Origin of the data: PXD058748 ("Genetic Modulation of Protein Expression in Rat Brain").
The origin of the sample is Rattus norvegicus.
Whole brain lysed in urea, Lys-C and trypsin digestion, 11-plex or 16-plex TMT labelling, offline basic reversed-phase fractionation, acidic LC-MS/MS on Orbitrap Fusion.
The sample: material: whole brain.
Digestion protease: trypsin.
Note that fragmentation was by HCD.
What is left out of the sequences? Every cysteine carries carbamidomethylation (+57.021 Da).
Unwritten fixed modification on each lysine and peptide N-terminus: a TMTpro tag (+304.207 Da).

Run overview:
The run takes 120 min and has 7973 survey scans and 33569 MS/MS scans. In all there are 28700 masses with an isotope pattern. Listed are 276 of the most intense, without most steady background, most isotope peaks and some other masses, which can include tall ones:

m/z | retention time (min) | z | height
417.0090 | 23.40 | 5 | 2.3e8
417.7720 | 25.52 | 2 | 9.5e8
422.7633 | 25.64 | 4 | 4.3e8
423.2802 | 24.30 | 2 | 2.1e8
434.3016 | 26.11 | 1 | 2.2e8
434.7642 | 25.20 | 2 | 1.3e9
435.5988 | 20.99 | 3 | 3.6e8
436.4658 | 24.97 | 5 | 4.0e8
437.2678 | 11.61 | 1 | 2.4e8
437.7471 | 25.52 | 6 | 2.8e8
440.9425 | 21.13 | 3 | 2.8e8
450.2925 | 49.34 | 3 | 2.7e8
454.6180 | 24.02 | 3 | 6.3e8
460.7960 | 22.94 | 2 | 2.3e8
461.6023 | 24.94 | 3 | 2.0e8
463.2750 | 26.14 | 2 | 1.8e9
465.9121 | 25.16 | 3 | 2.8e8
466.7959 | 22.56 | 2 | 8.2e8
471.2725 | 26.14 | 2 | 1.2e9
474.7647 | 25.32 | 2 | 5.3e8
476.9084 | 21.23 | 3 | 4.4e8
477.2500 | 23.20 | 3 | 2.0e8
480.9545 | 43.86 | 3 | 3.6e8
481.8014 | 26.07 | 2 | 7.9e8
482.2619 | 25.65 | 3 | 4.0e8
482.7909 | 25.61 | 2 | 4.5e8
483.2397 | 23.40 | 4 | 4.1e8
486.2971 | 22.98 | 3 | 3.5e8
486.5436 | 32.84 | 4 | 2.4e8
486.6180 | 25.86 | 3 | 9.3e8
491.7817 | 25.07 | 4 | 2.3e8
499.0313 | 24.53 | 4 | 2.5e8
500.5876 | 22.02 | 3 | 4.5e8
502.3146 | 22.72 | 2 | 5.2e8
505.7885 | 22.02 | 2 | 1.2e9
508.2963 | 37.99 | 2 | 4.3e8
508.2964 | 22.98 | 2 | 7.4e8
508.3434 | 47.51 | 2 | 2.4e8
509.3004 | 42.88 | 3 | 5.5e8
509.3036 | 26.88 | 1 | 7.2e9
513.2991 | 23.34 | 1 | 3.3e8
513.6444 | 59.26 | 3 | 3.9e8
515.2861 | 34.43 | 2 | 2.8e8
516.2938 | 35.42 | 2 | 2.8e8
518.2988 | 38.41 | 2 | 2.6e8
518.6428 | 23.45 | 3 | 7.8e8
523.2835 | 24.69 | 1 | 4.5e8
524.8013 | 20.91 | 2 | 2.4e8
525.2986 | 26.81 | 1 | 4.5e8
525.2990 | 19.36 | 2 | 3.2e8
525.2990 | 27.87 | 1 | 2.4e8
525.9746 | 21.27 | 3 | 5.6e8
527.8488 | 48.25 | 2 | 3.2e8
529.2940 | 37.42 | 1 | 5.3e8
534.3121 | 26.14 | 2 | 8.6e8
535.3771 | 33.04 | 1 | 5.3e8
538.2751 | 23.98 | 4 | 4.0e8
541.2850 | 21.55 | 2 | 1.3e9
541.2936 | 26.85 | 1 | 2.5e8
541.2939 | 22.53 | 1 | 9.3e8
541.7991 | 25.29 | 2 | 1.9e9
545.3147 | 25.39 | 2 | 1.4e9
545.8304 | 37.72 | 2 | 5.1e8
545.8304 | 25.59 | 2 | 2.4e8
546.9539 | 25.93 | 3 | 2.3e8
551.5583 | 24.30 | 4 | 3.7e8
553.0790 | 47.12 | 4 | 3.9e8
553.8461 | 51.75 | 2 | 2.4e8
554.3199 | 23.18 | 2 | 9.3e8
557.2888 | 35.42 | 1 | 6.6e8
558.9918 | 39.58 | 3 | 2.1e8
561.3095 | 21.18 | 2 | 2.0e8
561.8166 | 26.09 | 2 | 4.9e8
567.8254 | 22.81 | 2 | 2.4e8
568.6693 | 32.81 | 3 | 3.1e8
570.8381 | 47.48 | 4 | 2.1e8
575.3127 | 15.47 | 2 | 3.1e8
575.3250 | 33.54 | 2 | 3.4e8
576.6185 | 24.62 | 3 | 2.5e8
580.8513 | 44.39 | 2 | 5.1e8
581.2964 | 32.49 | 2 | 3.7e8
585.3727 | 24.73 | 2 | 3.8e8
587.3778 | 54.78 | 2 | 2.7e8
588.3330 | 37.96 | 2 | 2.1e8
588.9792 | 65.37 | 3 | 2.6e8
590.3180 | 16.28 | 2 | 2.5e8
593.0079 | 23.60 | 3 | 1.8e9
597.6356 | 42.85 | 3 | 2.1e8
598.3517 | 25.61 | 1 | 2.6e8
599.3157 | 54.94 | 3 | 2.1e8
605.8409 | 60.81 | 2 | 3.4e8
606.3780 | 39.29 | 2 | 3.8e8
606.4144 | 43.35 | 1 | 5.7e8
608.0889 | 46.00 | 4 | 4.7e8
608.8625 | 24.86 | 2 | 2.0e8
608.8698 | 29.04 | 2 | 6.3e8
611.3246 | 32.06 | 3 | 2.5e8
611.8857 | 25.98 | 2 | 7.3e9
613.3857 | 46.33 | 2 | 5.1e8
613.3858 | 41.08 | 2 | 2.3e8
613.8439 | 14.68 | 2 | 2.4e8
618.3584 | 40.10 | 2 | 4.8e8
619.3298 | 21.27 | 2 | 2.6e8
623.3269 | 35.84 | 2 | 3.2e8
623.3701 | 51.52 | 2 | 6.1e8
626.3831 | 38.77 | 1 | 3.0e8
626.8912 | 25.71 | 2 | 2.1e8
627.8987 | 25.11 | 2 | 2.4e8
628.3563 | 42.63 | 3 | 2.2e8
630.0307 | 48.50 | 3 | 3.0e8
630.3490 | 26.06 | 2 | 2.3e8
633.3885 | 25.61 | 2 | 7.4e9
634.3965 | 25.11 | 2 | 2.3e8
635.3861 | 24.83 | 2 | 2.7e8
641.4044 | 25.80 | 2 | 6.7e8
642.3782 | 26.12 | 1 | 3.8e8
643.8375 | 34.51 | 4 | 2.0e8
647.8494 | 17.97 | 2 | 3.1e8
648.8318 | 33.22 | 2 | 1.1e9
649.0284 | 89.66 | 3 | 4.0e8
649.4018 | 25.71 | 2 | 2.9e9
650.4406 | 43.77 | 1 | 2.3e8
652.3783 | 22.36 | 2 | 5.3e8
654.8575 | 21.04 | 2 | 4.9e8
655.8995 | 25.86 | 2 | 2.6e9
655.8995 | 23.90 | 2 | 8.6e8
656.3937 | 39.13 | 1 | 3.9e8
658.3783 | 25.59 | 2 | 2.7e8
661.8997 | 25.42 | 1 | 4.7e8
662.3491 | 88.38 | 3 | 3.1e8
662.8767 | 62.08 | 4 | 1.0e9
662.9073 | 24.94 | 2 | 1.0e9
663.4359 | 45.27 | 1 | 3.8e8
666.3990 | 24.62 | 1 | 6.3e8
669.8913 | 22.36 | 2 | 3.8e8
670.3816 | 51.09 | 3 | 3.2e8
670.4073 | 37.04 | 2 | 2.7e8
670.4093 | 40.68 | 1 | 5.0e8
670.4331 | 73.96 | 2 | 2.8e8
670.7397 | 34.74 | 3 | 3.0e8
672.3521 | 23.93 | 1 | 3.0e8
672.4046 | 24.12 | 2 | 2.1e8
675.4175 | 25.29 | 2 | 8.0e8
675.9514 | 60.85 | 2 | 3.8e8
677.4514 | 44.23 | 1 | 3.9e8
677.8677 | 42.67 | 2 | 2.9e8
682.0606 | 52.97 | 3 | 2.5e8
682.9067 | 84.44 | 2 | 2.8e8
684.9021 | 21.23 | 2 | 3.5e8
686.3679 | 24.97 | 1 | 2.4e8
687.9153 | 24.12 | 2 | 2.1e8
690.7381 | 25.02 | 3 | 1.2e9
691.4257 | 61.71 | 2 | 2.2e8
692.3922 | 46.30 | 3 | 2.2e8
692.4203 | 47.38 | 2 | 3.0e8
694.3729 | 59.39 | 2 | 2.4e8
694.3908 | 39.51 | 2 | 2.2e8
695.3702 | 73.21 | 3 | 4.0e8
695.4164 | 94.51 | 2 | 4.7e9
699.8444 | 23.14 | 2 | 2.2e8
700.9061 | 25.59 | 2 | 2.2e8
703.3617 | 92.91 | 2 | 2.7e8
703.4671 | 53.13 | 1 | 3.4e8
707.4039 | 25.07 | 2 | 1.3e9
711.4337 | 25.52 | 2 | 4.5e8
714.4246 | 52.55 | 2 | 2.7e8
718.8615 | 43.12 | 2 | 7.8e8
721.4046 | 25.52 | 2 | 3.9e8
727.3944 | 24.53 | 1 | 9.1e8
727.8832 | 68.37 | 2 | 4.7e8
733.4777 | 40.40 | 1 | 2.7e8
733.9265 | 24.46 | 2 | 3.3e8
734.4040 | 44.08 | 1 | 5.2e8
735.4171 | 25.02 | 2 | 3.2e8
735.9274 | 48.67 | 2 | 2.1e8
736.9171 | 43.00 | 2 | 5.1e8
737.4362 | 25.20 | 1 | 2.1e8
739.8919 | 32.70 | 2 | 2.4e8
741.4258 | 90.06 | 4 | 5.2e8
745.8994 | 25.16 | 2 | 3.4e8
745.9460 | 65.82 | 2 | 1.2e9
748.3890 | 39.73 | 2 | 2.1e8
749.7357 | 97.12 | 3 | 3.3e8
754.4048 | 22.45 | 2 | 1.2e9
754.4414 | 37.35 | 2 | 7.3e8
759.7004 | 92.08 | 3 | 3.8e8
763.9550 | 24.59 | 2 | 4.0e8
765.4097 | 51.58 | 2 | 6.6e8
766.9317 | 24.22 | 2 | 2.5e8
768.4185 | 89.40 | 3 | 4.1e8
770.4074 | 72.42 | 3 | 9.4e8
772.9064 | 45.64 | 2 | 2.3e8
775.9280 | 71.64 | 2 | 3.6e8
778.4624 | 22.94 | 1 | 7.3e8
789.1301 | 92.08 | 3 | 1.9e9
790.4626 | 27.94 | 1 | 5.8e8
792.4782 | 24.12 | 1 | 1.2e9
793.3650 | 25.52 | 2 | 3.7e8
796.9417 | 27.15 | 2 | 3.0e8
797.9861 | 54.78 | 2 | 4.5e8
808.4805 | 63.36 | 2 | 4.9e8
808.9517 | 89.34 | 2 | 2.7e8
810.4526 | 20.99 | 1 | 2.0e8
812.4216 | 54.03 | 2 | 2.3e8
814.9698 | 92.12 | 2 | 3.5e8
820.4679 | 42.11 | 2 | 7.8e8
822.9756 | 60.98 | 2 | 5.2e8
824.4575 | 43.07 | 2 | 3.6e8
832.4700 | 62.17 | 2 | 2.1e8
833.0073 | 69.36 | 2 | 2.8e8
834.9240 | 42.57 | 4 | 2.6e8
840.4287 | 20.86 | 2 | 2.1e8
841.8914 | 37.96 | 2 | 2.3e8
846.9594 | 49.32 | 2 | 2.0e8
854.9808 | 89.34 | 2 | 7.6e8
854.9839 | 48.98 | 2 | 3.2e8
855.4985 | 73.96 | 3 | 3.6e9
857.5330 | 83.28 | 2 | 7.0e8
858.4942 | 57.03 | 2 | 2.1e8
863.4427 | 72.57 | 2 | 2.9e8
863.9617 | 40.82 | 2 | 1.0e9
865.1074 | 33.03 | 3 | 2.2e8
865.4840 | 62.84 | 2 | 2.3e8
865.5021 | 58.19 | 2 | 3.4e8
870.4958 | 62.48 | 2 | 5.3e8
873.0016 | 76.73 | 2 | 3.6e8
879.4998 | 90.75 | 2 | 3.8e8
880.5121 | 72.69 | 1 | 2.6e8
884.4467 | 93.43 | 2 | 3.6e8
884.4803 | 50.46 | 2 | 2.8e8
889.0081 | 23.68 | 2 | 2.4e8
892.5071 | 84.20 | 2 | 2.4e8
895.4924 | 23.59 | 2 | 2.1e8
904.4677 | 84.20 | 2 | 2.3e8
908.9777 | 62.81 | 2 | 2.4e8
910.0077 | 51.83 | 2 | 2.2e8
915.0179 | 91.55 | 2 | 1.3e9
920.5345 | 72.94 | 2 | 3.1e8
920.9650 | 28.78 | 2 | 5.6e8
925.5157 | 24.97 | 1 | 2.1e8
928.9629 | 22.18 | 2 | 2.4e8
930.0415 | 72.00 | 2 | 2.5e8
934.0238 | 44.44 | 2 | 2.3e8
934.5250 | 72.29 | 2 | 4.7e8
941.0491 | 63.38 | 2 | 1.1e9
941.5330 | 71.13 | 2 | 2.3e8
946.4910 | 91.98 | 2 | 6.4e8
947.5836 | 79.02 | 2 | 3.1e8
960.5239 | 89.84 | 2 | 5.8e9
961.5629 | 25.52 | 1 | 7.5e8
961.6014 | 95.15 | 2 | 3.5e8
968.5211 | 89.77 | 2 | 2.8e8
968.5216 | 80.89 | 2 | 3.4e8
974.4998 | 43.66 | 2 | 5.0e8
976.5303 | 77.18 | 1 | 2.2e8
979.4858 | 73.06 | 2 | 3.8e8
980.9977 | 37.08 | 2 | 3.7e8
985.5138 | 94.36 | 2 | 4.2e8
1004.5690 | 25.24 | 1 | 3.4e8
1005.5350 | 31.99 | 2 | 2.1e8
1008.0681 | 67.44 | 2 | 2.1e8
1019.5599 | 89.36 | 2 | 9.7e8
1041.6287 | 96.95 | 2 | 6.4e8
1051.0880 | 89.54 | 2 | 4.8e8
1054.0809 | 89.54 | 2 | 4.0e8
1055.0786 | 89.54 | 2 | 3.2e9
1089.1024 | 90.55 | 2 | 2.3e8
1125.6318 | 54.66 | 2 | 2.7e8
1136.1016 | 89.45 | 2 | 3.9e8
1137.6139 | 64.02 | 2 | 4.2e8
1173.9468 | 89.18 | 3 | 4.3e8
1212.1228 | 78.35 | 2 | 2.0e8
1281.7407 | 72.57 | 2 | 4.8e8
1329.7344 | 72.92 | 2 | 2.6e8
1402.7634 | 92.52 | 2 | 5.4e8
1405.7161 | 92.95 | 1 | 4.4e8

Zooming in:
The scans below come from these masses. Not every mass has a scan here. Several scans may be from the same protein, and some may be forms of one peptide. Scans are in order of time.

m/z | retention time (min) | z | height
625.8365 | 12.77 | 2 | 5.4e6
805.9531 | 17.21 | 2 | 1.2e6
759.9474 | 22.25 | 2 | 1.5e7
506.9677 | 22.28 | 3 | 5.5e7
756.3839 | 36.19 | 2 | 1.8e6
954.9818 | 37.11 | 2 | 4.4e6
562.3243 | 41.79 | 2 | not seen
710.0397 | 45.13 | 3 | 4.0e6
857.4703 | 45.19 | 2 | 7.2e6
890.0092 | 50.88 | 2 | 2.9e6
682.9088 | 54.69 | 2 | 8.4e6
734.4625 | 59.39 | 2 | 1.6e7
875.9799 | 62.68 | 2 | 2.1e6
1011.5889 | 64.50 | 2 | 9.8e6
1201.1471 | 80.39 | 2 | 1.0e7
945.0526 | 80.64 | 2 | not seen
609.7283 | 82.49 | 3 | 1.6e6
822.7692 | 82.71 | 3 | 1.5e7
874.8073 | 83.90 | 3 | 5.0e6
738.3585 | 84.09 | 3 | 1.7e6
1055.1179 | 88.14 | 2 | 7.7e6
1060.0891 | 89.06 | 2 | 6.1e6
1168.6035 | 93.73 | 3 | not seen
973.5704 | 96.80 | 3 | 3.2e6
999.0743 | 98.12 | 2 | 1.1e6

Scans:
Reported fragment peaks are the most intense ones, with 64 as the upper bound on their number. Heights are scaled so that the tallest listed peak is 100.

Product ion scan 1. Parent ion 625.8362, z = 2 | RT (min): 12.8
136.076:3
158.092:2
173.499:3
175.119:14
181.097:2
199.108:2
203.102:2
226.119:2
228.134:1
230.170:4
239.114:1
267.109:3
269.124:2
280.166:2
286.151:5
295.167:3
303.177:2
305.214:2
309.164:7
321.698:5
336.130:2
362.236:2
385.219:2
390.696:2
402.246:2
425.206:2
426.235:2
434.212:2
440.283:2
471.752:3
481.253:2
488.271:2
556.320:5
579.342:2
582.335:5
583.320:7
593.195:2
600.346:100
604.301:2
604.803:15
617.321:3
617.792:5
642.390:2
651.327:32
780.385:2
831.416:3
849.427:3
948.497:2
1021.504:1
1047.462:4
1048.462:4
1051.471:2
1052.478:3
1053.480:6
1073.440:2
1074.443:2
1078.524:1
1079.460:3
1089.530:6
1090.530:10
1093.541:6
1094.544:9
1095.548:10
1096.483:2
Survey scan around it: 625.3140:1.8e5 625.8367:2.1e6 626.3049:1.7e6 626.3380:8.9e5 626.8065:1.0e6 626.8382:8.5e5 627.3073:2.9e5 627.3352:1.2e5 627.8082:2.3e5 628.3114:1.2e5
Top candidate: GSSDPTVQR
ID confidence: almost certain
Labelled peaks: 158.092: y1-NH3; 175.119: y1; 181.097: internal-PT-H2O; 199.108: internal-PT; 228.134: internal-VQ; 286.151: y2-NH3; 303.177: y2; 305.214: intact tag; 362.236: b1; 385.219: y3-NH3; 402.246: y3; 426.235: internal-PTVQ; 582.335: y5-H2O; 583.320: y5-NH3; 600.346: y5; 617.321: precursor-NH3(2+); 651.327: b4; 831.416: b6-H2O; 849.427: b6; 948.497: b7

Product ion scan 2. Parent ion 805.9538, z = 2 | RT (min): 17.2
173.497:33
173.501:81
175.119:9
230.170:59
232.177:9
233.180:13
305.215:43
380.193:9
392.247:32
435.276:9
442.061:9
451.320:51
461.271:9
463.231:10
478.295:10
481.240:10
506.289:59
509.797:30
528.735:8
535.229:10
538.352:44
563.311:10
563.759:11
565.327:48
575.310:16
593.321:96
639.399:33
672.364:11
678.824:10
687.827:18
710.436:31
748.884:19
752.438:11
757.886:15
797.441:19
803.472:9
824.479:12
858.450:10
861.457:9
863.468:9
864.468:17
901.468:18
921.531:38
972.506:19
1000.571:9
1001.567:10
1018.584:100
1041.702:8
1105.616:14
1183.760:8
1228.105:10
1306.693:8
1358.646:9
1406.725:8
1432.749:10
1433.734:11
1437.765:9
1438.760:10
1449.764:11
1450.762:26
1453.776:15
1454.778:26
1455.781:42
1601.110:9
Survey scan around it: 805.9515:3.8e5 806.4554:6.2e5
Top candidate: SNSPPNATSK
ID confidence: almost certain
Labelled peaks: 305.215: intact tag; 380.193: internal-PPNA; 392.247: b1; 451.320: y1; 461.271: y6(2+); 478.295: a2; 481.240: internal-PPNAT; 506.289: b2; 509.797: y7(2+); 538.352: y2; 565.327: a3; 575.310: b3-H2O; 593.321: b3; 639.399: y3; 672.364: b4-H2O; 710.436: y4; 797.441: precursor-NH3(2+); 824.479: y5; 901.468: b6; 921.531: y6; 972.506: b7; 1000.571: y7-H2O; 1001.567: y7-NH3; 1018.584: y7; 1105.616: y8

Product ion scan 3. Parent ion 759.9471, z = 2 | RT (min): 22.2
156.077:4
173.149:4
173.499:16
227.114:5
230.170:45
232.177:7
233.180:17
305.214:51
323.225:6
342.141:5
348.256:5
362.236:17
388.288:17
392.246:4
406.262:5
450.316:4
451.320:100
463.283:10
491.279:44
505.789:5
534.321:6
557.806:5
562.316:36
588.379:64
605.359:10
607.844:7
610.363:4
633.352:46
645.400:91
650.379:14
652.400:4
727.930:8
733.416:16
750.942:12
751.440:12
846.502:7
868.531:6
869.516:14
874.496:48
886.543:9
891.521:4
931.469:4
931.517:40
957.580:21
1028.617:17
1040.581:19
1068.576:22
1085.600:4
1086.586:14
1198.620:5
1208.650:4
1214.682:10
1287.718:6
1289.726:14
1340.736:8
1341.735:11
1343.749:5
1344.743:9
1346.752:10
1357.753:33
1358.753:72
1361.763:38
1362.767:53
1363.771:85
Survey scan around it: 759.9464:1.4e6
Top candidate: GEAAQLGHK
ID confidence: almost certain
Labelled peaks: 305.214: intact tag; 362.236: b1; 451.320: y1; 463.283: a2; 491.279: b2; 534.321: a3; 562.316: b3; 588.379: y2; 605.359: a4; 633.352: b4; 645.400: y3; 750.942: precursor-H2O(2+); 751.440: precursor-NH3(2+); 846.502: a6; 869.516: y5-NH3; 874.496: b6; 886.543: y5; 931.517: b7; 957.580: y6; 1028.617: y7; 1040.581: a8; 1068.576: b8

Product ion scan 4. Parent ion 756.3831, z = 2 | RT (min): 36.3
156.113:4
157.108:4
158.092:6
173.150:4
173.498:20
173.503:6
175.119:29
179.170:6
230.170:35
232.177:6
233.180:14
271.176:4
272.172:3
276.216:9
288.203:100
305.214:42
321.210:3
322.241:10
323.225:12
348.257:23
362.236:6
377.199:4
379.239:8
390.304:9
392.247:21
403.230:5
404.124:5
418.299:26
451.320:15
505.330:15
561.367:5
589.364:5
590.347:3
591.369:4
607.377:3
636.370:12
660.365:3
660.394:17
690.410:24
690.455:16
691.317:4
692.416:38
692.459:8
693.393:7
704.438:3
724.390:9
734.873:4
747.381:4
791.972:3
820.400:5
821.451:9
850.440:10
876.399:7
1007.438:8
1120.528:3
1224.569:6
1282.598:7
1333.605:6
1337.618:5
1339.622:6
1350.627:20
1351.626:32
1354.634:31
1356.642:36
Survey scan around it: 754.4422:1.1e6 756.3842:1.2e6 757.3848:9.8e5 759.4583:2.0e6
Top candidate: SLMGQCQDLR
ID confidence: almost certain
Labelled peaks: 157.108: y1-H2O; 158.092: y1-NH3; 175.119: y1; 271.176: y2-NH3; 288.203: y2; 305.214: intact tag; 392.247: b1; 403.230: y3; 404.124: internal-CQD; 505.330: b2; 636.370: b3; 691.317: y5; 693.393: b4; 747.381: precursor-H2O(2+); 821.451: b5; 876.399: y7; 1007.438: y8; 1120.528: y9; 1224.569: b8

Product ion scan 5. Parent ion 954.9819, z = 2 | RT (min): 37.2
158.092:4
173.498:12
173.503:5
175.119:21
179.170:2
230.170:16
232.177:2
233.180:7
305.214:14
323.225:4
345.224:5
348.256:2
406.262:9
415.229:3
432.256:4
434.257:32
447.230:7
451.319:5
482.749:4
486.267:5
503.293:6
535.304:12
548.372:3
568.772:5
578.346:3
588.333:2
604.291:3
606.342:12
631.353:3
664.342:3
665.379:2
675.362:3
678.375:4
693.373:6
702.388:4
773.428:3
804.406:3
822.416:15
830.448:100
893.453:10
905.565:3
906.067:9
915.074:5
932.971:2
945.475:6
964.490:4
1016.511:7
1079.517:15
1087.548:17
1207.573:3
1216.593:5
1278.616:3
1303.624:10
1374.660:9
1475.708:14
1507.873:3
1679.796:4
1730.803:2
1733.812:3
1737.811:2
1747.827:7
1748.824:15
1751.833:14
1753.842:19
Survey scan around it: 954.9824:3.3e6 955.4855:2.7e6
Top candidate: ETASEAADGAAQASGLR
ID confidence: almost certain
Labelled peaks: 158.092: y1-NH3; 175.119: y1; 305.214: intact tag; 345.224: y3; 406.262: a1; 415.229: y4-NH3; 432.256: y4; 434.257: b1; 486.267: y5-NH3; 503.293: y5; 535.304: b2; 578.346: a3; 588.333: b3-H2O; 606.342: b3; 631.353: y6; 665.379: a4; 675.362: b4-H2O; 693.373: b4; 702.388: y7; 773.428: y8; 804.406: b5-H2O; 822.416: b5; 830.448: y9; 893.453: b6; 945.475: y10; 964.490: b7; 1016.511: y11; 1079.517: b8; 1087.548: y12; 1207.573: b10; 1216.593: y13; 1278.616: b11; 1303.624: y14; 1374.660: y15; 1475.708: y16

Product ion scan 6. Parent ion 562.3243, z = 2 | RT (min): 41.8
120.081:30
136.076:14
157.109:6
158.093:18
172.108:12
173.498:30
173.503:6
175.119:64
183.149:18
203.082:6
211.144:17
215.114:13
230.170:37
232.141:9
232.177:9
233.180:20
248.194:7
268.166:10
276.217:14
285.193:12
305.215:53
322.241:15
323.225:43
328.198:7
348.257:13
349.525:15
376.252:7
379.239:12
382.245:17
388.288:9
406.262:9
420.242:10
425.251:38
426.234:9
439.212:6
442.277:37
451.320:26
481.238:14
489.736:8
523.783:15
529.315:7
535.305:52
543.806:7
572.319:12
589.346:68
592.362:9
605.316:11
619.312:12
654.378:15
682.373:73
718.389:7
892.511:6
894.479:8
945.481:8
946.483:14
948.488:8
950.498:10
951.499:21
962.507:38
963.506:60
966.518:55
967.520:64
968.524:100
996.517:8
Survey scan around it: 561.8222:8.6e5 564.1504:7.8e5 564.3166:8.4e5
Top candidate: TEFPLGR
ID confidence: highly likely
Labelled peaks: 120.081: immonium F; 157.109: y1-H2O; 158.093: y1-NH3; 175.119: y1; 215.114: y2-NH3; 232.141: y2; 268.166: internal-PLG; 305.215: intact tag; 328.198: y3-NH3; 406.262: b1; 425.251: y4-NH3; 442.277: y4; 535.305: b2; 572.319: y5-NH3; 589.346: y5; 654.378: a3; 682.373: b3; 718.389: y6; 892.511: b5

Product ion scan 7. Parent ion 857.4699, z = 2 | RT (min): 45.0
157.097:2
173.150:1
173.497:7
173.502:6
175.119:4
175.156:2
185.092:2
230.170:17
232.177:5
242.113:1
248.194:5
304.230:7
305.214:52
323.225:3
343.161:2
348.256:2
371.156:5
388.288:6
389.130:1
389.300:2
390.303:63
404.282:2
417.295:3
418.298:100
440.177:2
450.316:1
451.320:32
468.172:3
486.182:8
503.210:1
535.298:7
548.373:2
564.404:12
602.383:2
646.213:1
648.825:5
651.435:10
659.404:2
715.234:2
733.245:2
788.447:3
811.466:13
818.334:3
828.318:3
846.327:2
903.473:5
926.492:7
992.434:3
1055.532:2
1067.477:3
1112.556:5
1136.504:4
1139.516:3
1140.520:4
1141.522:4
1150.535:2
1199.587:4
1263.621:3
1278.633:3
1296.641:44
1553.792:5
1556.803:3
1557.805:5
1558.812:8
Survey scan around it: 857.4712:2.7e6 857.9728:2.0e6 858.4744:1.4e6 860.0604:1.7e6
Top candidate: IPSGEDCSLK
ID confidence: almost certain
Labelled peaks: 157.097: internal-PS-CO; 185.092: internal-PS; 242.113: internal-PSG; 305.214: intact tag; 371.156: internal-PSGE; 389.130: internal-SGED; 390.303: a1; 418.298: b1; 451.320: y1; 486.182: internal-PSGED; 564.404: y2; 602.383: b3; 646.213: internal-PSGEDC; 648.825: y9(2+); 651.435: y3; 659.404: b4; 788.447: b5; 811.466: y4; 903.473: b6; 926.492: y5; 1055.532: y6; 1112.556: y7; 1150.535: b8; 1199.587: y8; 1263.621: b9; 1278.633: y9-H2O; 1296.641: y9

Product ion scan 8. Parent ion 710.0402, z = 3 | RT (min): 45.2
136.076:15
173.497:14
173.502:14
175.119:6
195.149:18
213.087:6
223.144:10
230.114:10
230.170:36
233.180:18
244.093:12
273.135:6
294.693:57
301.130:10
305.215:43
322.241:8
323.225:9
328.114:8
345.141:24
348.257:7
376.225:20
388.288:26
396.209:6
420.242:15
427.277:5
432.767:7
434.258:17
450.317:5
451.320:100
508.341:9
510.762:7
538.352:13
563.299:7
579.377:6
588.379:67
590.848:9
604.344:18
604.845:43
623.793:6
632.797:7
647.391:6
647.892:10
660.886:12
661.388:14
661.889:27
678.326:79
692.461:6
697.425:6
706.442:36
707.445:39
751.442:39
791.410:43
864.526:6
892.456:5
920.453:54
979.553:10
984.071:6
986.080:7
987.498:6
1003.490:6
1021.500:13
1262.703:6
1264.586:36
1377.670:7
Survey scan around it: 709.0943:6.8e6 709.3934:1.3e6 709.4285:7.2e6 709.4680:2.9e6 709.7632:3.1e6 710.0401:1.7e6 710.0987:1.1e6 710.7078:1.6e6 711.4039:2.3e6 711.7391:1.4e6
Top candidate: EEDLETQDIYHK
ID confidence: almost certain
Labelled peaks: 136.076: immonium Y; 230.114: internal-TQ; 244.093: internal-QD; 273.135: internal-YH-CO; 294.693: y2(2+); 301.130: internal-YH; 305.215: intact tag; 345.141: internal-TQD; 376.225: y3(2+); 432.767: y4(2+); 434.258: b1; 451.320: y1; 563.299: b2; 588.379: y2; 678.326: b3; 751.442: y3; 791.410: b4; 864.526: y4; 892.456: a5; 920.453: b5; 979.553: y5; 1003.490: b6-H2O; 1021.500: b6; 1264.586: b8; 1377.670: b9

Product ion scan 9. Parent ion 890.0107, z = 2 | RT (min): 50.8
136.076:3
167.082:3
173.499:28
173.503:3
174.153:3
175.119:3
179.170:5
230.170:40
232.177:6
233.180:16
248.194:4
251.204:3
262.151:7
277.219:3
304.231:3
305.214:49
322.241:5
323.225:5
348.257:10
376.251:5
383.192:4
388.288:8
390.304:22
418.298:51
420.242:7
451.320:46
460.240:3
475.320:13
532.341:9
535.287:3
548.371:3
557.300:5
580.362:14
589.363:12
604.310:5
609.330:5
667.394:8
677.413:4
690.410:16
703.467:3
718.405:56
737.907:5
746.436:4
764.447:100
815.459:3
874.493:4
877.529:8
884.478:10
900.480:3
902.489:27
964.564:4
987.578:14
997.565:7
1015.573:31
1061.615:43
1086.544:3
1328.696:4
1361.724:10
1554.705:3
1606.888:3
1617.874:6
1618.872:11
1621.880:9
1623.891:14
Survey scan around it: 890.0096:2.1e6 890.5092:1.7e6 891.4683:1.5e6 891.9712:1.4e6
Top candidate: IGGGEPSLPSEK
ID confidence: almost certain
Labelled peaks: 305.214: intact tag; 390.304: a1; 418.298: b1; 451.320: y1; 475.320: b2; 532.341: b3; 580.362: y2; 589.363: b4; 667.394: y3; 690.410: a5; 718.405: b5; 746.436: y4-H2O; 764.447: y4; 815.459: b6; 874.493: a7; 877.529: y5; 884.478: b7-H2O; 902.489: b7; 964.564: y6; 987.578: a8; 997.565: b8-H2O; 1015.573: b8; 1061.615: y7; 1328.696: b11; 1361.724: y11

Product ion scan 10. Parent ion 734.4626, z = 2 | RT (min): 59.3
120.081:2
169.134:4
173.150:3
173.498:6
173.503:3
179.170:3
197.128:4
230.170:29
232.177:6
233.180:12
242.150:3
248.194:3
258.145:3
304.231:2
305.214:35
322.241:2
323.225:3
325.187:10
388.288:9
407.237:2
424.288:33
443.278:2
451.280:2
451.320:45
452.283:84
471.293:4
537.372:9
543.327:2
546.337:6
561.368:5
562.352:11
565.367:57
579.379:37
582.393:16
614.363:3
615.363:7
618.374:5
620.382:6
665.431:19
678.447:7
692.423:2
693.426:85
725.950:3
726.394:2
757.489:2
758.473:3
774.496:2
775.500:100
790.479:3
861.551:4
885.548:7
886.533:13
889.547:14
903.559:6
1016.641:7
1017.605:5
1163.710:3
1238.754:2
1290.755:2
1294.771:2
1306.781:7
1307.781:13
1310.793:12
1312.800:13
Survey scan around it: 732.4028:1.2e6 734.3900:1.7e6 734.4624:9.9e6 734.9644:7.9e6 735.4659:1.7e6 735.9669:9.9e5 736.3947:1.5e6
Top candidate: FLQPVQK
ID confidence: almost certain
Labelled peaks: 120.081: immonium F; 169.134: internal-PV-CO; 197.128: internal-PV; 242.150: internal-LQ; 305.214: intact tag; 325.187: internal-QPV; 424.288: a1; 451.320: y1; 452.283: b1; 537.372: a2; 561.368: y2-H2O; 562.352: y2-NH3; 565.367: b2; 579.379: y2; 665.431: a3; 678.447: y3; 693.426: b3; 725.950: precursor-NH3(2+); 757.489: y4-H2O; 758.473: y4-NH3; 775.500: y4; 790.479: b4; 861.551: a5; 886.533: y5-NH3; 889.547: b5; 903.559: y5; 1016.641: y6; 1017.605: b6

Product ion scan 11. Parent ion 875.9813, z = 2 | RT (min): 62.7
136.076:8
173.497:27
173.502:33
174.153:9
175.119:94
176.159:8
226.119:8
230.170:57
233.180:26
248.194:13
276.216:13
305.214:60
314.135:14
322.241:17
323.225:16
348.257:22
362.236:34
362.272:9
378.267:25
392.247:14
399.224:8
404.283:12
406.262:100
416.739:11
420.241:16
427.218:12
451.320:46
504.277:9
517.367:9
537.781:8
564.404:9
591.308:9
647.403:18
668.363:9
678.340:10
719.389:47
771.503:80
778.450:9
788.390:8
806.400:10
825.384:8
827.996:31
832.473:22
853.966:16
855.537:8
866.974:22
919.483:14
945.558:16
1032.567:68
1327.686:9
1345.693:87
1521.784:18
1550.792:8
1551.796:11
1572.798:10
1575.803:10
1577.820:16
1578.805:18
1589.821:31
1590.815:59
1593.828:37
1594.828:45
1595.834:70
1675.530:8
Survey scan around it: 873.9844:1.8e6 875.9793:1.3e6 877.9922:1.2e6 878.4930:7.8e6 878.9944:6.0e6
Top candidate: TPTDLLQSSTLDR
ID confidence: almost certain
Labelled peaks: 175.119: y1; 305.214: intact tag; 314.135: internal-PTD; 378.267: a1; 406.262: b1; 427.218: internal-PTDL; 504.277: y4; 591.308: y5; 668.363: internal-PTDLLQ; 678.340: y6; 719.389: b4; 788.390: y7-H2O; 806.400: y7; 832.473: b5; 866.974: precursor-H2O(2+); 919.483: y8; 945.558: b6; 1032.567: y9; 1327.686: y12-H2O; 1345.693: y12

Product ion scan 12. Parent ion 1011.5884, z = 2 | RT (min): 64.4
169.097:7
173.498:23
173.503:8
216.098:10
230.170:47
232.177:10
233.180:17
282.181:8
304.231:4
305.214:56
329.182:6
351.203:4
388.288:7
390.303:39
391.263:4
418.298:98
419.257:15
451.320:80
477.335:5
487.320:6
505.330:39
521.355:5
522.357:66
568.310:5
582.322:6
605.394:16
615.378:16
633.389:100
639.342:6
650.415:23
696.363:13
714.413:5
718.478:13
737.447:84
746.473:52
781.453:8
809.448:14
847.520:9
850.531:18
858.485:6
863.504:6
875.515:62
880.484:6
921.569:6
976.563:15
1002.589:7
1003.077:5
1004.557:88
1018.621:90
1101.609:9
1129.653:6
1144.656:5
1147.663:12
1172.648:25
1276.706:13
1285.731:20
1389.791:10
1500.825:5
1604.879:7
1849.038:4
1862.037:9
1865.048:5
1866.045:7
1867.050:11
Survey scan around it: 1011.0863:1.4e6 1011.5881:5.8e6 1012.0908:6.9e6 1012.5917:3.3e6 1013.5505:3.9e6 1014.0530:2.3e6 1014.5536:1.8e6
Top candidate: LSQIEEPAISQAK
ID confidence: almost certain
Labelled peaks: 169.097: internal-PA; 216.098: internal-SQ; 282.181: internal-PAI; 305.214: intact tag; 329.182: internal-SQI; 390.303: a1; 418.298: b1; 451.320: y1; 477.335: a2; 487.320: b2-H2O; 505.330: b2; 522.357: y2; 568.310: internal-PAISQA; 605.394: a3; 615.378: b3-H2O; 633.389: b3; 650.415: y3; 718.478: a4; 737.447: y4; 746.473: b4; 847.520: a5; 850.531: y5; 858.485: b5-NH3; 875.515: b5; 921.569: y6; 976.563: a6; 1002.589: precursor-H2O(2+); 1003.077: precursor-NH3(2+); 1004.557: b6; 1018.621: y7; 1101.609: b7; 1129.653: y8-H2O; 1144.656: a8; 1147.663: y8; 1172.648: b8; 1276.706: y9; 1285.731: b9; 1389.791: y10; 1500.825: b11; 1604.879: y12

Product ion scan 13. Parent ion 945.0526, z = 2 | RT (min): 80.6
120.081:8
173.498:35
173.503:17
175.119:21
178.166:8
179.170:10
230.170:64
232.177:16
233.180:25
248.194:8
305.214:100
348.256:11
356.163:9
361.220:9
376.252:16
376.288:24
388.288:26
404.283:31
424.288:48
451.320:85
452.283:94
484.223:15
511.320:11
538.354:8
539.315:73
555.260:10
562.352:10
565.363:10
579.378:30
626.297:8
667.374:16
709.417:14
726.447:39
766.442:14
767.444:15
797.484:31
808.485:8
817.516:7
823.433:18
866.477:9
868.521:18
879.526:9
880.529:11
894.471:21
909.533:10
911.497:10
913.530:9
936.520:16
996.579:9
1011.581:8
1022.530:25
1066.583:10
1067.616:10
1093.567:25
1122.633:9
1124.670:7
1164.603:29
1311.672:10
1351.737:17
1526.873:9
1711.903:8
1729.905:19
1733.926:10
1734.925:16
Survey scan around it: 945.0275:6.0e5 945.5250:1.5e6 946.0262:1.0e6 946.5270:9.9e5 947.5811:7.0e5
Top candidate: FTNVLTTVGSNK
ID confidence: almost certain
Labelled peaks: 120.081: immonium F; 305.214: intact tag; 424.288: a1; 451.320: y1; 452.283: b1; 565.363: y2; 667.374: b3; 709.417: y4; 766.442: b4; 808.485: y5; 879.526: b5; 909.533: y6

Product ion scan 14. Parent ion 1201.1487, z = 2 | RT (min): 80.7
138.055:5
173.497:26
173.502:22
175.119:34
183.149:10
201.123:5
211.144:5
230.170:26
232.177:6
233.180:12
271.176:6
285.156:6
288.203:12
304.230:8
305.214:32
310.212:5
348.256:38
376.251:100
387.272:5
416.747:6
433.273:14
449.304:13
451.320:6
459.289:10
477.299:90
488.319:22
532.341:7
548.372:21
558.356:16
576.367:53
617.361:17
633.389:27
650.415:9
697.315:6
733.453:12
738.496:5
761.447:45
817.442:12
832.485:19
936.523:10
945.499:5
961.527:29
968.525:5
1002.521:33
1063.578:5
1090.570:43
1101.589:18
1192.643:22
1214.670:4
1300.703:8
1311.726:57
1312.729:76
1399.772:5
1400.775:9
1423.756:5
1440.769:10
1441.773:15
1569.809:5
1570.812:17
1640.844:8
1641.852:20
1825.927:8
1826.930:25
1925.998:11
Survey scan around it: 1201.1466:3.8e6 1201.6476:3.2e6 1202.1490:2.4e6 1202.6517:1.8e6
Top candidate: ATVGQAEEPIVGQAEETVLR
ID confidence: almost certain
Labelled peaks: 175.119: y1; 183.149: internal-PI-CO; 201.123: internal-TV; 211.144: internal-PI; 271.176: y2-NH3; 285.156: internal-VGQ; 288.203: y2; 305.214: intact tag; 310.212: internal-PIV; 348.256: a1; 376.251: b1; 387.272: y3; 449.304: a2; 459.289: b2-H2O; 477.299: b2; 488.319: y4; 548.372: a3; 558.356: b3-H2O; 576.367: b3; 617.361: y5; 633.389: b4; 733.453: a5; 761.447: b5; 817.442: y7; 832.485: b6; 945.499: y8; 961.527: b7; 1002.521: y9; 1090.570: b8; 1101.589: y10; 1192.643: precursor-NH3(2+); 1214.670: y11; 1300.703: b10; 1311.726: y12; 1312.729: y12 isotope; 1399.772: b11; 1440.769: y13; 1441.773: y13 isotope; 1569.809: y14; 1640.844: y15; 1825.927: y17

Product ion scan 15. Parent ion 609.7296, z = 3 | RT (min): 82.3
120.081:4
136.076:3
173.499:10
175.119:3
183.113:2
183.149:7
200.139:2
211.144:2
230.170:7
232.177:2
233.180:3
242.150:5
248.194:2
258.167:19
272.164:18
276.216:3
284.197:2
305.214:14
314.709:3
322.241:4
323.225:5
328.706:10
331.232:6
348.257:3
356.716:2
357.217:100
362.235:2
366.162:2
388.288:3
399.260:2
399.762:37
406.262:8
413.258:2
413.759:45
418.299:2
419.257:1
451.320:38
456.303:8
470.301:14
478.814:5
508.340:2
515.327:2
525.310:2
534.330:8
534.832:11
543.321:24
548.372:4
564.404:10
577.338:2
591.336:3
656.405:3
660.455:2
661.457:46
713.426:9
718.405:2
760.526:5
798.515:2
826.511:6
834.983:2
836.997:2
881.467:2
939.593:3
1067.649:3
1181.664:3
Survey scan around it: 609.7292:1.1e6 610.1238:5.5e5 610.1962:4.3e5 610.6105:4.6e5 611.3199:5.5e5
Top candidate: THLGLIQVPLK
ID confidence: almost certain
Labelled peaks: 183.149: internal-PL-CO; 211.144: internal-PL; 242.150: internal-IQ; 272.164: b2(2+); 284.197: internal-LGL; 305.214: intact tag; 328.706: b3(2+); 331.232: y3(2+); 357.217: b4(2+); 406.262: b1; 413.759: b5(2+); 451.320: y1; 470.301: b6(2+); 515.327: a2; 525.310: b2-H2O; 534.330: b7(2+); 543.321: b2; 564.404: y2; 656.405: b3; 661.457: y3; 713.426: b4; 760.526: y4; 798.515: a5; 826.511: b5; 939.593: b6; 1067.649: b7

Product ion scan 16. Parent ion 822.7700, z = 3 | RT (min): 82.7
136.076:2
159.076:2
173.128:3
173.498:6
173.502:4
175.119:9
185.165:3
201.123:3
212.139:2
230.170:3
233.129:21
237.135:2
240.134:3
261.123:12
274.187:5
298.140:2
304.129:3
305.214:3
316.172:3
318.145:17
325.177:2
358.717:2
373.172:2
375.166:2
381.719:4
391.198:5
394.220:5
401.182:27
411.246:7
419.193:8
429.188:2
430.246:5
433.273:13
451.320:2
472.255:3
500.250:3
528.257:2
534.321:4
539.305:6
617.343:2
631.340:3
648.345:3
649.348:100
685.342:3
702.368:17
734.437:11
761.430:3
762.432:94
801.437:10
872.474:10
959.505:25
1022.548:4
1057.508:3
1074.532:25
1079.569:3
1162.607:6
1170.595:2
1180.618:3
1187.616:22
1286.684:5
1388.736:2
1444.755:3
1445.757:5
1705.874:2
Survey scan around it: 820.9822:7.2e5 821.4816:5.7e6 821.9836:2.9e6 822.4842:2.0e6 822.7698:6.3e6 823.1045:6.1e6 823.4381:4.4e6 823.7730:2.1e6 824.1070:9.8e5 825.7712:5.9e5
Top candidate: QTDIPYGTVLDSAVYQHVR
ID confidence: almost certain
Labelled peaks: 136.076: immonium Y; 159.076: internal-GT; 173.128: internal-TV-CO; 175.119: y1; 201.123: internal-TV; 233.129: internal-PY-CO; 237.135: internal-HV; 261.123: internal-PY; 274.187: y2; 305.214: intact tag; 318.145: internal-PYG; 373.172: internal-DSAV; 391.198: internal-VYQ; 394.220: y3-NH3; 411.246: y3; 419.193: internal-PYGT; 429.188: internal-YQH; 433.273: b1; 528.257: internal-VYQH; 534.321: b2; 539.305: y4; 631.340: b3-H2O; 649.348: b3; 685.342: y5-NH3; 702.368: y5; 734.437: a4; 762.432: b4; 801.437: y6; 872.474: y7; 959.505: y8; 1022.548: b6; 1057.508: y9-NH3; 1074.532: y9; 1079.569: b7; 1162.607: b8-H2O; 1170.595: y10-NH3; 1180.618: b8; 1187.616: y10; 1286.684: y11; 1444.755: y13; 1445.757: y13 isotope

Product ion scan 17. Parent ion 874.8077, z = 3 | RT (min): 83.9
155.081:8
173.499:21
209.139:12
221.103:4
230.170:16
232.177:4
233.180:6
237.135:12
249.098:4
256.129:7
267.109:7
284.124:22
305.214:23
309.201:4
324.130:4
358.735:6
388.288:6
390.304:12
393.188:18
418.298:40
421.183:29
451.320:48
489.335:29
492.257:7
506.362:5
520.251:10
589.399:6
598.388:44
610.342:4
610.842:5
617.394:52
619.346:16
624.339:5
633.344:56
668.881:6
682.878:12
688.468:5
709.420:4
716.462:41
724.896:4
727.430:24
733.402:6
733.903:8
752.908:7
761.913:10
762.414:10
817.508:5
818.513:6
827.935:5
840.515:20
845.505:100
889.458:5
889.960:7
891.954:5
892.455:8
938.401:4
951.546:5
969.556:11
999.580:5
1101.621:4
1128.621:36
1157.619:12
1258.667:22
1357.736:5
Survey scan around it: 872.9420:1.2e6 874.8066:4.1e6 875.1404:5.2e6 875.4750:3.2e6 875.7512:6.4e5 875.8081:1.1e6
Top candidate: LAQVEPGEHVTGMELEFK
ID confidence: almost certain
Labelled peaks: 155.081: internal-PG; 209.139: internal-HV-CO; 237.135: internal-HV; 249.098: internal-EH-H2O; 267.109: internal-EH; 284.124: internal-EPG; 305.214: intact tag; 324.130: internal-GEH; 390.304: a1; 418.298: b1; 421.183: internal-PGEH; 451.320: y1; 489.335: b2; 520.251: internal-PGEHV; 589.399: a3; 598.388: y2; 617.394: b3; 624.339: b9-H2O(2+); 633.344: b9(2+); 682.878: b10(2+); 688.468: a4; 709.420: y3-H2O; 716.462: b4; 727.430: y3; 733.402: b11(2+); 733.903: b11(2+) isotope; 752.908: b12-H2O(2+); 761.913: b12(2+); 762.414: b12(2+) isotope; 817.508: a5; 818.513: a5 isotope; 840.515: y4; 845.505: b5; 889.458: y13(2+); 889.960: y13(2+) isotope; 891.954: b14(2+); 892.455: b14(2+) isotope; 951.546: y5-H2O; 969.556: y5; 999.580: b7; 1128.621: b8; 1157.619: y7; 1258.667: y8; 1357.736: y9

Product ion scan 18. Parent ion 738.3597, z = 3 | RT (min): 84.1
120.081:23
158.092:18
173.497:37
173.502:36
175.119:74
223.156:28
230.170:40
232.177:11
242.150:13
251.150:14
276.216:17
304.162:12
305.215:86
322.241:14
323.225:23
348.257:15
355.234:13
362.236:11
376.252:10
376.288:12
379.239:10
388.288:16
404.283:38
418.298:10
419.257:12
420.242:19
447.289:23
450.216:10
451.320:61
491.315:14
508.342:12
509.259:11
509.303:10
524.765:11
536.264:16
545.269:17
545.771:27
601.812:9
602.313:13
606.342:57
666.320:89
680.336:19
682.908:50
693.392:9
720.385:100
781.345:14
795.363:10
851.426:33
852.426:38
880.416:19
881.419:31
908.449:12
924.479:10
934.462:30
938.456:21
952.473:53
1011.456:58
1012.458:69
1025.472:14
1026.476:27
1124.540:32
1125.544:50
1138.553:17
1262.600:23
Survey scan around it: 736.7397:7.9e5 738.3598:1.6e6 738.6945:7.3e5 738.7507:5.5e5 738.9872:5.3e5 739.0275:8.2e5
Top candidate: VSDNMTHLMVDFSQER
ID confidence: almost certain
Labelled peaks: 120.081: immonium F; 158.092: y1-NH3; 175.119: y1; 223.156: internal-HL-CO; 251.150: internal-HL; 304.162: y2; 305.215: intact tag; 376.288: a1; 404.283: b1; 491.315: b2; 536.264: b7-H2O(2+); 545.269: b7(2+); 601.812: b8(2+); 602.313: b8(2+) isotope; 606.342: b3; 666.320: y5; 720.385: b4; 781.345: y6; 795.363: y13-H2O(2+); 851.426: b5; 880.416: y7; 924.479: a6; 934.462: b6-H2O; 952.473: b6; 1011.456: y8; 1012.458: y8 isotope; 1124.540: y9

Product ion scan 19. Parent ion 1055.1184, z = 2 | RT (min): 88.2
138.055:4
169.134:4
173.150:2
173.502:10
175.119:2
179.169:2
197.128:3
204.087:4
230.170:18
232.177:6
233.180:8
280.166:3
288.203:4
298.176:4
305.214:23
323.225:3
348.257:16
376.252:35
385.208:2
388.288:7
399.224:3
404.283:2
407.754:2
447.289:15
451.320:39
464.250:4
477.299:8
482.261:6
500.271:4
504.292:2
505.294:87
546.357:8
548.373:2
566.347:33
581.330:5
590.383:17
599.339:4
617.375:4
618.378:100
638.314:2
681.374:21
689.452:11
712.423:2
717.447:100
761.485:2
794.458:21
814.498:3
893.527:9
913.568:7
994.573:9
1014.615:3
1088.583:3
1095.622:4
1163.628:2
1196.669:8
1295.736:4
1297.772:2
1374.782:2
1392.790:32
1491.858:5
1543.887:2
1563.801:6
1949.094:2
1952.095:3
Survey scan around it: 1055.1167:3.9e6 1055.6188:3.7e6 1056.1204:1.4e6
Top candidate: AEIVPVTTTVLDDK
ID confidence: almost certain
Labelled peaks: 169.134: internal-VP-CO; 197.128: internal-VP; 280.166: internal-PVT-H2O; 298.176: internal-PVT; 305.214: intact tag; 348.257: a1; 376.252: b1; 399.224: internal-PVTT; 451.320: y1; 477.299: a2; 500.271: internal-PVTTT; 505.294: b2; 566.347: y2; 590.383: a3; 599.339: internal-PVTTTV; 618.378: b3; 681.374: y3; 689.452: a4; 717.447: b4; 794.458: y4; 814.498: b5; 893.527: y5; 913.568: b6; 994.573: y6; 1014.615: b7; 1095.622: y7; 1196.669: y8; 1295.736: y9; 1297.772: b10-H2O; 1374.782: y10-H2O; 1392.790: y10; 1491.858: y11; 1543.887: b12

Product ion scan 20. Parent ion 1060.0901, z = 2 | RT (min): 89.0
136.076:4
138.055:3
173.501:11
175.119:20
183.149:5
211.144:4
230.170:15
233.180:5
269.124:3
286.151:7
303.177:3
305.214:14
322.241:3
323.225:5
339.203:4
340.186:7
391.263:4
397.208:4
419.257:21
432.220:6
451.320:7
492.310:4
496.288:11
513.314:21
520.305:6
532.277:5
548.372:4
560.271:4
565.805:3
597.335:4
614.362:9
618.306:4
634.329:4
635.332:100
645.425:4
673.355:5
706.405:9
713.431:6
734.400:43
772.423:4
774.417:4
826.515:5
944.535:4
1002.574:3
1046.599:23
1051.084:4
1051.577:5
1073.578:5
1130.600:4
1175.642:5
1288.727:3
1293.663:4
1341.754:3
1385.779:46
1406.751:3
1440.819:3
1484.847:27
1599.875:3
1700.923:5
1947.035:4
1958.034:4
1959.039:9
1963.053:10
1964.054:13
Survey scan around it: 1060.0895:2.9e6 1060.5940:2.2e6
Top candidate: NTDVPLEGYLVTPIQR
ID confidence: almost certain
Labelled peaks: 136.076: immonium Y; 175.119: y1; 183.149: internal-PL-CO; 211.144: internal-PL; 286.151: y2-NH3; 303.177: y2; 305.214: intact tag; 339.203: internal-PIQ; 340.186: internal-PLE; 391.263: a1; 397.208: internal-PLEG; 419.257: b1; 492.310: a2; 496.288: y4-NH3; 513.314: y4; 520.305: b2; 560.271: internal-PLEGY; 597.335: y5-NH3; 614.362: y5; 618.306: b3-NH3; 635.332: b3; 673.355: internal-PLEGYL; 706.405: a4; 713.431: y6; 734.400: b4; 826.515: y7; 944.535: b6; 1046.599: y9; 1051.084: precursor-H2O(2+); 1051.577: precursor-NH3(2+); 1073.578: b7; 1130.600: b8; 1175.642: y10; 1288.727: y11; 1293.663: b9; 1385.779: y12; 1406.751: b10; 1484.847: y13; 1599.875: y14; 1700.923: y15

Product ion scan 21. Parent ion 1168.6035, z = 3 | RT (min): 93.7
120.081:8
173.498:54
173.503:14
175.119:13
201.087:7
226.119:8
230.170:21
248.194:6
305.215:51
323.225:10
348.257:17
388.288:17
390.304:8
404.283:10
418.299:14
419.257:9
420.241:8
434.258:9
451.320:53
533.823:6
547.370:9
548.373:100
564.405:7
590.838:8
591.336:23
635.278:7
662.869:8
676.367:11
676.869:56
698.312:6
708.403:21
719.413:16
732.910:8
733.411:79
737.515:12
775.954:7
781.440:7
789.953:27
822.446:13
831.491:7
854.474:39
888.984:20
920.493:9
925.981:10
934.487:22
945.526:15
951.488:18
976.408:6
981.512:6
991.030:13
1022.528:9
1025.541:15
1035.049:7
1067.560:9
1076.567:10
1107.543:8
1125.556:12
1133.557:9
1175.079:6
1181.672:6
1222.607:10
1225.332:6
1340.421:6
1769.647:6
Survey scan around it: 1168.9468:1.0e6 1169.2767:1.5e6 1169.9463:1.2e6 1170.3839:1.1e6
Top candidate: KAEEDGNLLECISTLAEAENCPK
ID confidence: highly likely
Labelled peaks: 201.087: internal-AE; 305.215: intact tag; 451.320: y1; 533.823: b4(2+); 548.373: y2; 591.336: b5(2+); 676.869: b7(2+); 708.403: y3; 733.411: b8(2+); 737.515: b1; 781.440: b9-NH3(2+); 789.953: b9(2+); 822.446: y4; 854.474: b10(2+); 925.981: b11-NH3(2+); 934.487: b11(2+); 951.488: y5; 991.030: b12(2+); 1022.528: y6; 1025.541: b13-H2O(2+); 1181.672: b5; 1222.607: y8

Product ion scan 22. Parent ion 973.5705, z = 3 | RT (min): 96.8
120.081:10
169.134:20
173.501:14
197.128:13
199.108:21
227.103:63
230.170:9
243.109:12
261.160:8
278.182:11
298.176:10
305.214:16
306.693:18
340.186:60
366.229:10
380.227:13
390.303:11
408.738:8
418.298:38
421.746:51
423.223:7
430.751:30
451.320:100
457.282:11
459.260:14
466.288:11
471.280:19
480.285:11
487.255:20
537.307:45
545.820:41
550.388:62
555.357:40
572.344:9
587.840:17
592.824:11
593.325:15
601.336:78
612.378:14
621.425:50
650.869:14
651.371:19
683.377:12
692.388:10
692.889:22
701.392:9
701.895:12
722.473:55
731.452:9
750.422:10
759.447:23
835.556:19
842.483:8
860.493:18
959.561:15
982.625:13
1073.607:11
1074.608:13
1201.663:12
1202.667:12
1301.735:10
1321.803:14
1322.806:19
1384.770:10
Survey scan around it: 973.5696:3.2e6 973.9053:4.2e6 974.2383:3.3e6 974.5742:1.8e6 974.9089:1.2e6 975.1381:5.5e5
Top candidate: IHGFTVNQVTPVPELFLTAVK
ID confidence: almost certain
Labelled peaks: 120.081: immonium F; 169.134: internal-PV-CO; 197.128: internal-PV; 199.108: internal-TP; 227.103: internal-PE; 243.109: internal-NQ; 261.160: internal-LF; 278.182: b2(2+); 298.176: internal-VTP; 305.214: intact tag; 306.693: b3(2+); 340.186: internal-PEL; 380.227: b4(2+); 390.303: a1; 418.298: b1; 421.746: b5-H2O(2+); 423.223: internal-PVPE; 430.751: b5(2+); 451.320: y1; 471.280: b6-H2O(2+); 480.285: b6(2+); 487.255: internal-PELF; 537.307: b7(2+); 550.388: y2; 555.357: b2; 592.824: b8-NH3(2+); 593.325: b8-NH3(2+) isotope; 601.336: b8(2+); 612.378: b3; 621.425: y3; 650.869: b9(2+); 651.371: b9(2+) isotope; 683.377: internal-PVPELF; 692.388: b10-H2O(2+); 701.392: b10(2+); 701.895: b10(2+) isotope; 722.473: y4; 731.452: a4; 759.447: b4; 835.556: y5; 842.483: b5-H2O; 860.493: b5; 959.561: b6; 982.625: y6; 1073.607: b7; 1074.608: b7 isotope; 1201.663: b8; 1202.667: b8 isotope; 1321.803: y9; 1322.806: y9 isotope

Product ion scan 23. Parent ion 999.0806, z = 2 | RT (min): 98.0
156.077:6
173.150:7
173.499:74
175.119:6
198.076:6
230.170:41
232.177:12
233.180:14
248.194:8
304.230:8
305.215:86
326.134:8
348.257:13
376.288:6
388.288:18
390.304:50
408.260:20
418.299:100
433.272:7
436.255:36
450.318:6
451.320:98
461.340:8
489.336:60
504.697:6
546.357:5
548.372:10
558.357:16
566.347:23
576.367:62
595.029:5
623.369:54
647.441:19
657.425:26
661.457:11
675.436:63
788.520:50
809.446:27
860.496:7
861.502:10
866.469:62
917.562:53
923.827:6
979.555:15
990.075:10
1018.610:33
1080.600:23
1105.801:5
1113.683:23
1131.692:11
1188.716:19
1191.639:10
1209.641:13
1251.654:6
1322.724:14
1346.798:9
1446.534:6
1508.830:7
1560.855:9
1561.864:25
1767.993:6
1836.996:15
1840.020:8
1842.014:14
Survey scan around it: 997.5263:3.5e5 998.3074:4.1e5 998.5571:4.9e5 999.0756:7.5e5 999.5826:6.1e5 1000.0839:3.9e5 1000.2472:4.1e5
Top candidate: IASVIETLGWGDK
ID confidence: almost certain
Labelled peaks: 305.215: intact tag; 390.304: a1; 418.299: b1; 451.320: y1; 461.340: a2; 489.336: b2; 548.372: a3; 558.357: b3-H2O; 566.347: y2; 576.367: b3; 623.369: y3; 647.441: a4; 657.425: b4-H2O; 675.436: b4; 788.520: b5; 809.446: y4; 866.469: y5; 917.562: b6; 979.555: y6; 990.075: precursor-H2O(2+); 1018.610: b7; 1080.600: y7; 1113.683: b8-H2O; 1131.692: b8; 1188.716: b9; 1191.639: y8-H2O; 1209.641: y8; 1322.724: y9; 1508.830: y11; 1561.864: y12-H2O

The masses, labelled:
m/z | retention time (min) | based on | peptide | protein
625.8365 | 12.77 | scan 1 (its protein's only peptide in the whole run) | GSSDPTVQR | Clec16a (rests on one peptide)
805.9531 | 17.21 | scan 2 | SNSPPNATSK | Prex2
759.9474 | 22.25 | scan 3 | GEAAQLGHK | Tln2
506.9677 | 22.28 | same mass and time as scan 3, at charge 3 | GEAAQLGHK | Tln2
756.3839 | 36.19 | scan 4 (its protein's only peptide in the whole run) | SLMGQCQDLR | Arhgef6 (rests on one peptide)
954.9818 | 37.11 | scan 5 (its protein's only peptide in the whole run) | ETASEAADGAAQASGLR | Tpr (rests on one peptide)
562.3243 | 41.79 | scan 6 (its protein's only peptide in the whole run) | TEFPLGR | Matrilin-4 (A6JX79) (rests on one peptide)
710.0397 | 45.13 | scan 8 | EEDLETQDIYHK | Prex2
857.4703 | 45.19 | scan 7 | IPSGEDCSLK | Sugt1
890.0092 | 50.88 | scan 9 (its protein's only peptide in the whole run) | IGGGEPSLPSEK | Cntn3 (rests on one peptide)
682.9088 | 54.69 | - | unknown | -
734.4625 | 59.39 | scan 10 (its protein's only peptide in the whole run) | FLQPVQK | Sec23a (rests on one peptide)
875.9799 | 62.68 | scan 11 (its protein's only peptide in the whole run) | TPTDLLQSSTLDR | Cnot4 (rests on one peptide)
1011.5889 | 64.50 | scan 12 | LSQIEEPAISQAK | Akap5
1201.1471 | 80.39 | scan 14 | ATVGQAEEPIVGQAEETVLR | Akap5
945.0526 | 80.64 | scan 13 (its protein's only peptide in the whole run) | FTNVLTTVGSNK | Fam114a1 (rests on one peptide)
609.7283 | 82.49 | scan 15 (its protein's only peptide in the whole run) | THLGLIQVPLK | Tbc1d19 (rests on one peptide)
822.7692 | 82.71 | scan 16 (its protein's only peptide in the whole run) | QTDIPYGTVLDSAVYQHVR | Grid2 (rests on one peptide)
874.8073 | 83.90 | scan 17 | LAQVEPGEHVTGMELEFK | Ptprs
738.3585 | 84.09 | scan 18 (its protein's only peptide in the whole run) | VSDNMTHLMVDFSQER | Fsd1l (rests on one peptide)
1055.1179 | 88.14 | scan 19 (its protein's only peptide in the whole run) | AEIVPVTTTVLDDK | Acaa1a (or a close relative) (rests on one peptide)
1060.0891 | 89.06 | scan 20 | NTDVPLEGYLVTPIQR | Prex2
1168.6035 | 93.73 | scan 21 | KAEEDGNLLECISTLAEAENCPK | Pnma8b
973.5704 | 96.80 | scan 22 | IHGFTVNQVTPVPELFLTAVK | Pitrm1
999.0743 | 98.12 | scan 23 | IASVIETLGWGDK | Pnma8b

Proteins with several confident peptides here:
- Scans 2, 8 and 20: 3 peptides of Phosphatidylinositol-3,4,5-trisphosphate-dependent Rac exchange factor 2 (Prex2, A0ABK0L6V7). These scans cover residues 149-164, 1009-1020 and 1448-1457 of its 1598 residues.
- Scans 12 and 14: 2 peptides of A-kinase anchor protein 5 (Akap5, P24587). These scans cover residues 374-386 and 580-599 of its 714 residues.
- Scans 21 and 23: 2 peptides of PNMA family member 8B (Pnma8b, D3ZQN3). These scans cover residues 377-389 and 428-450 of its 667 residues.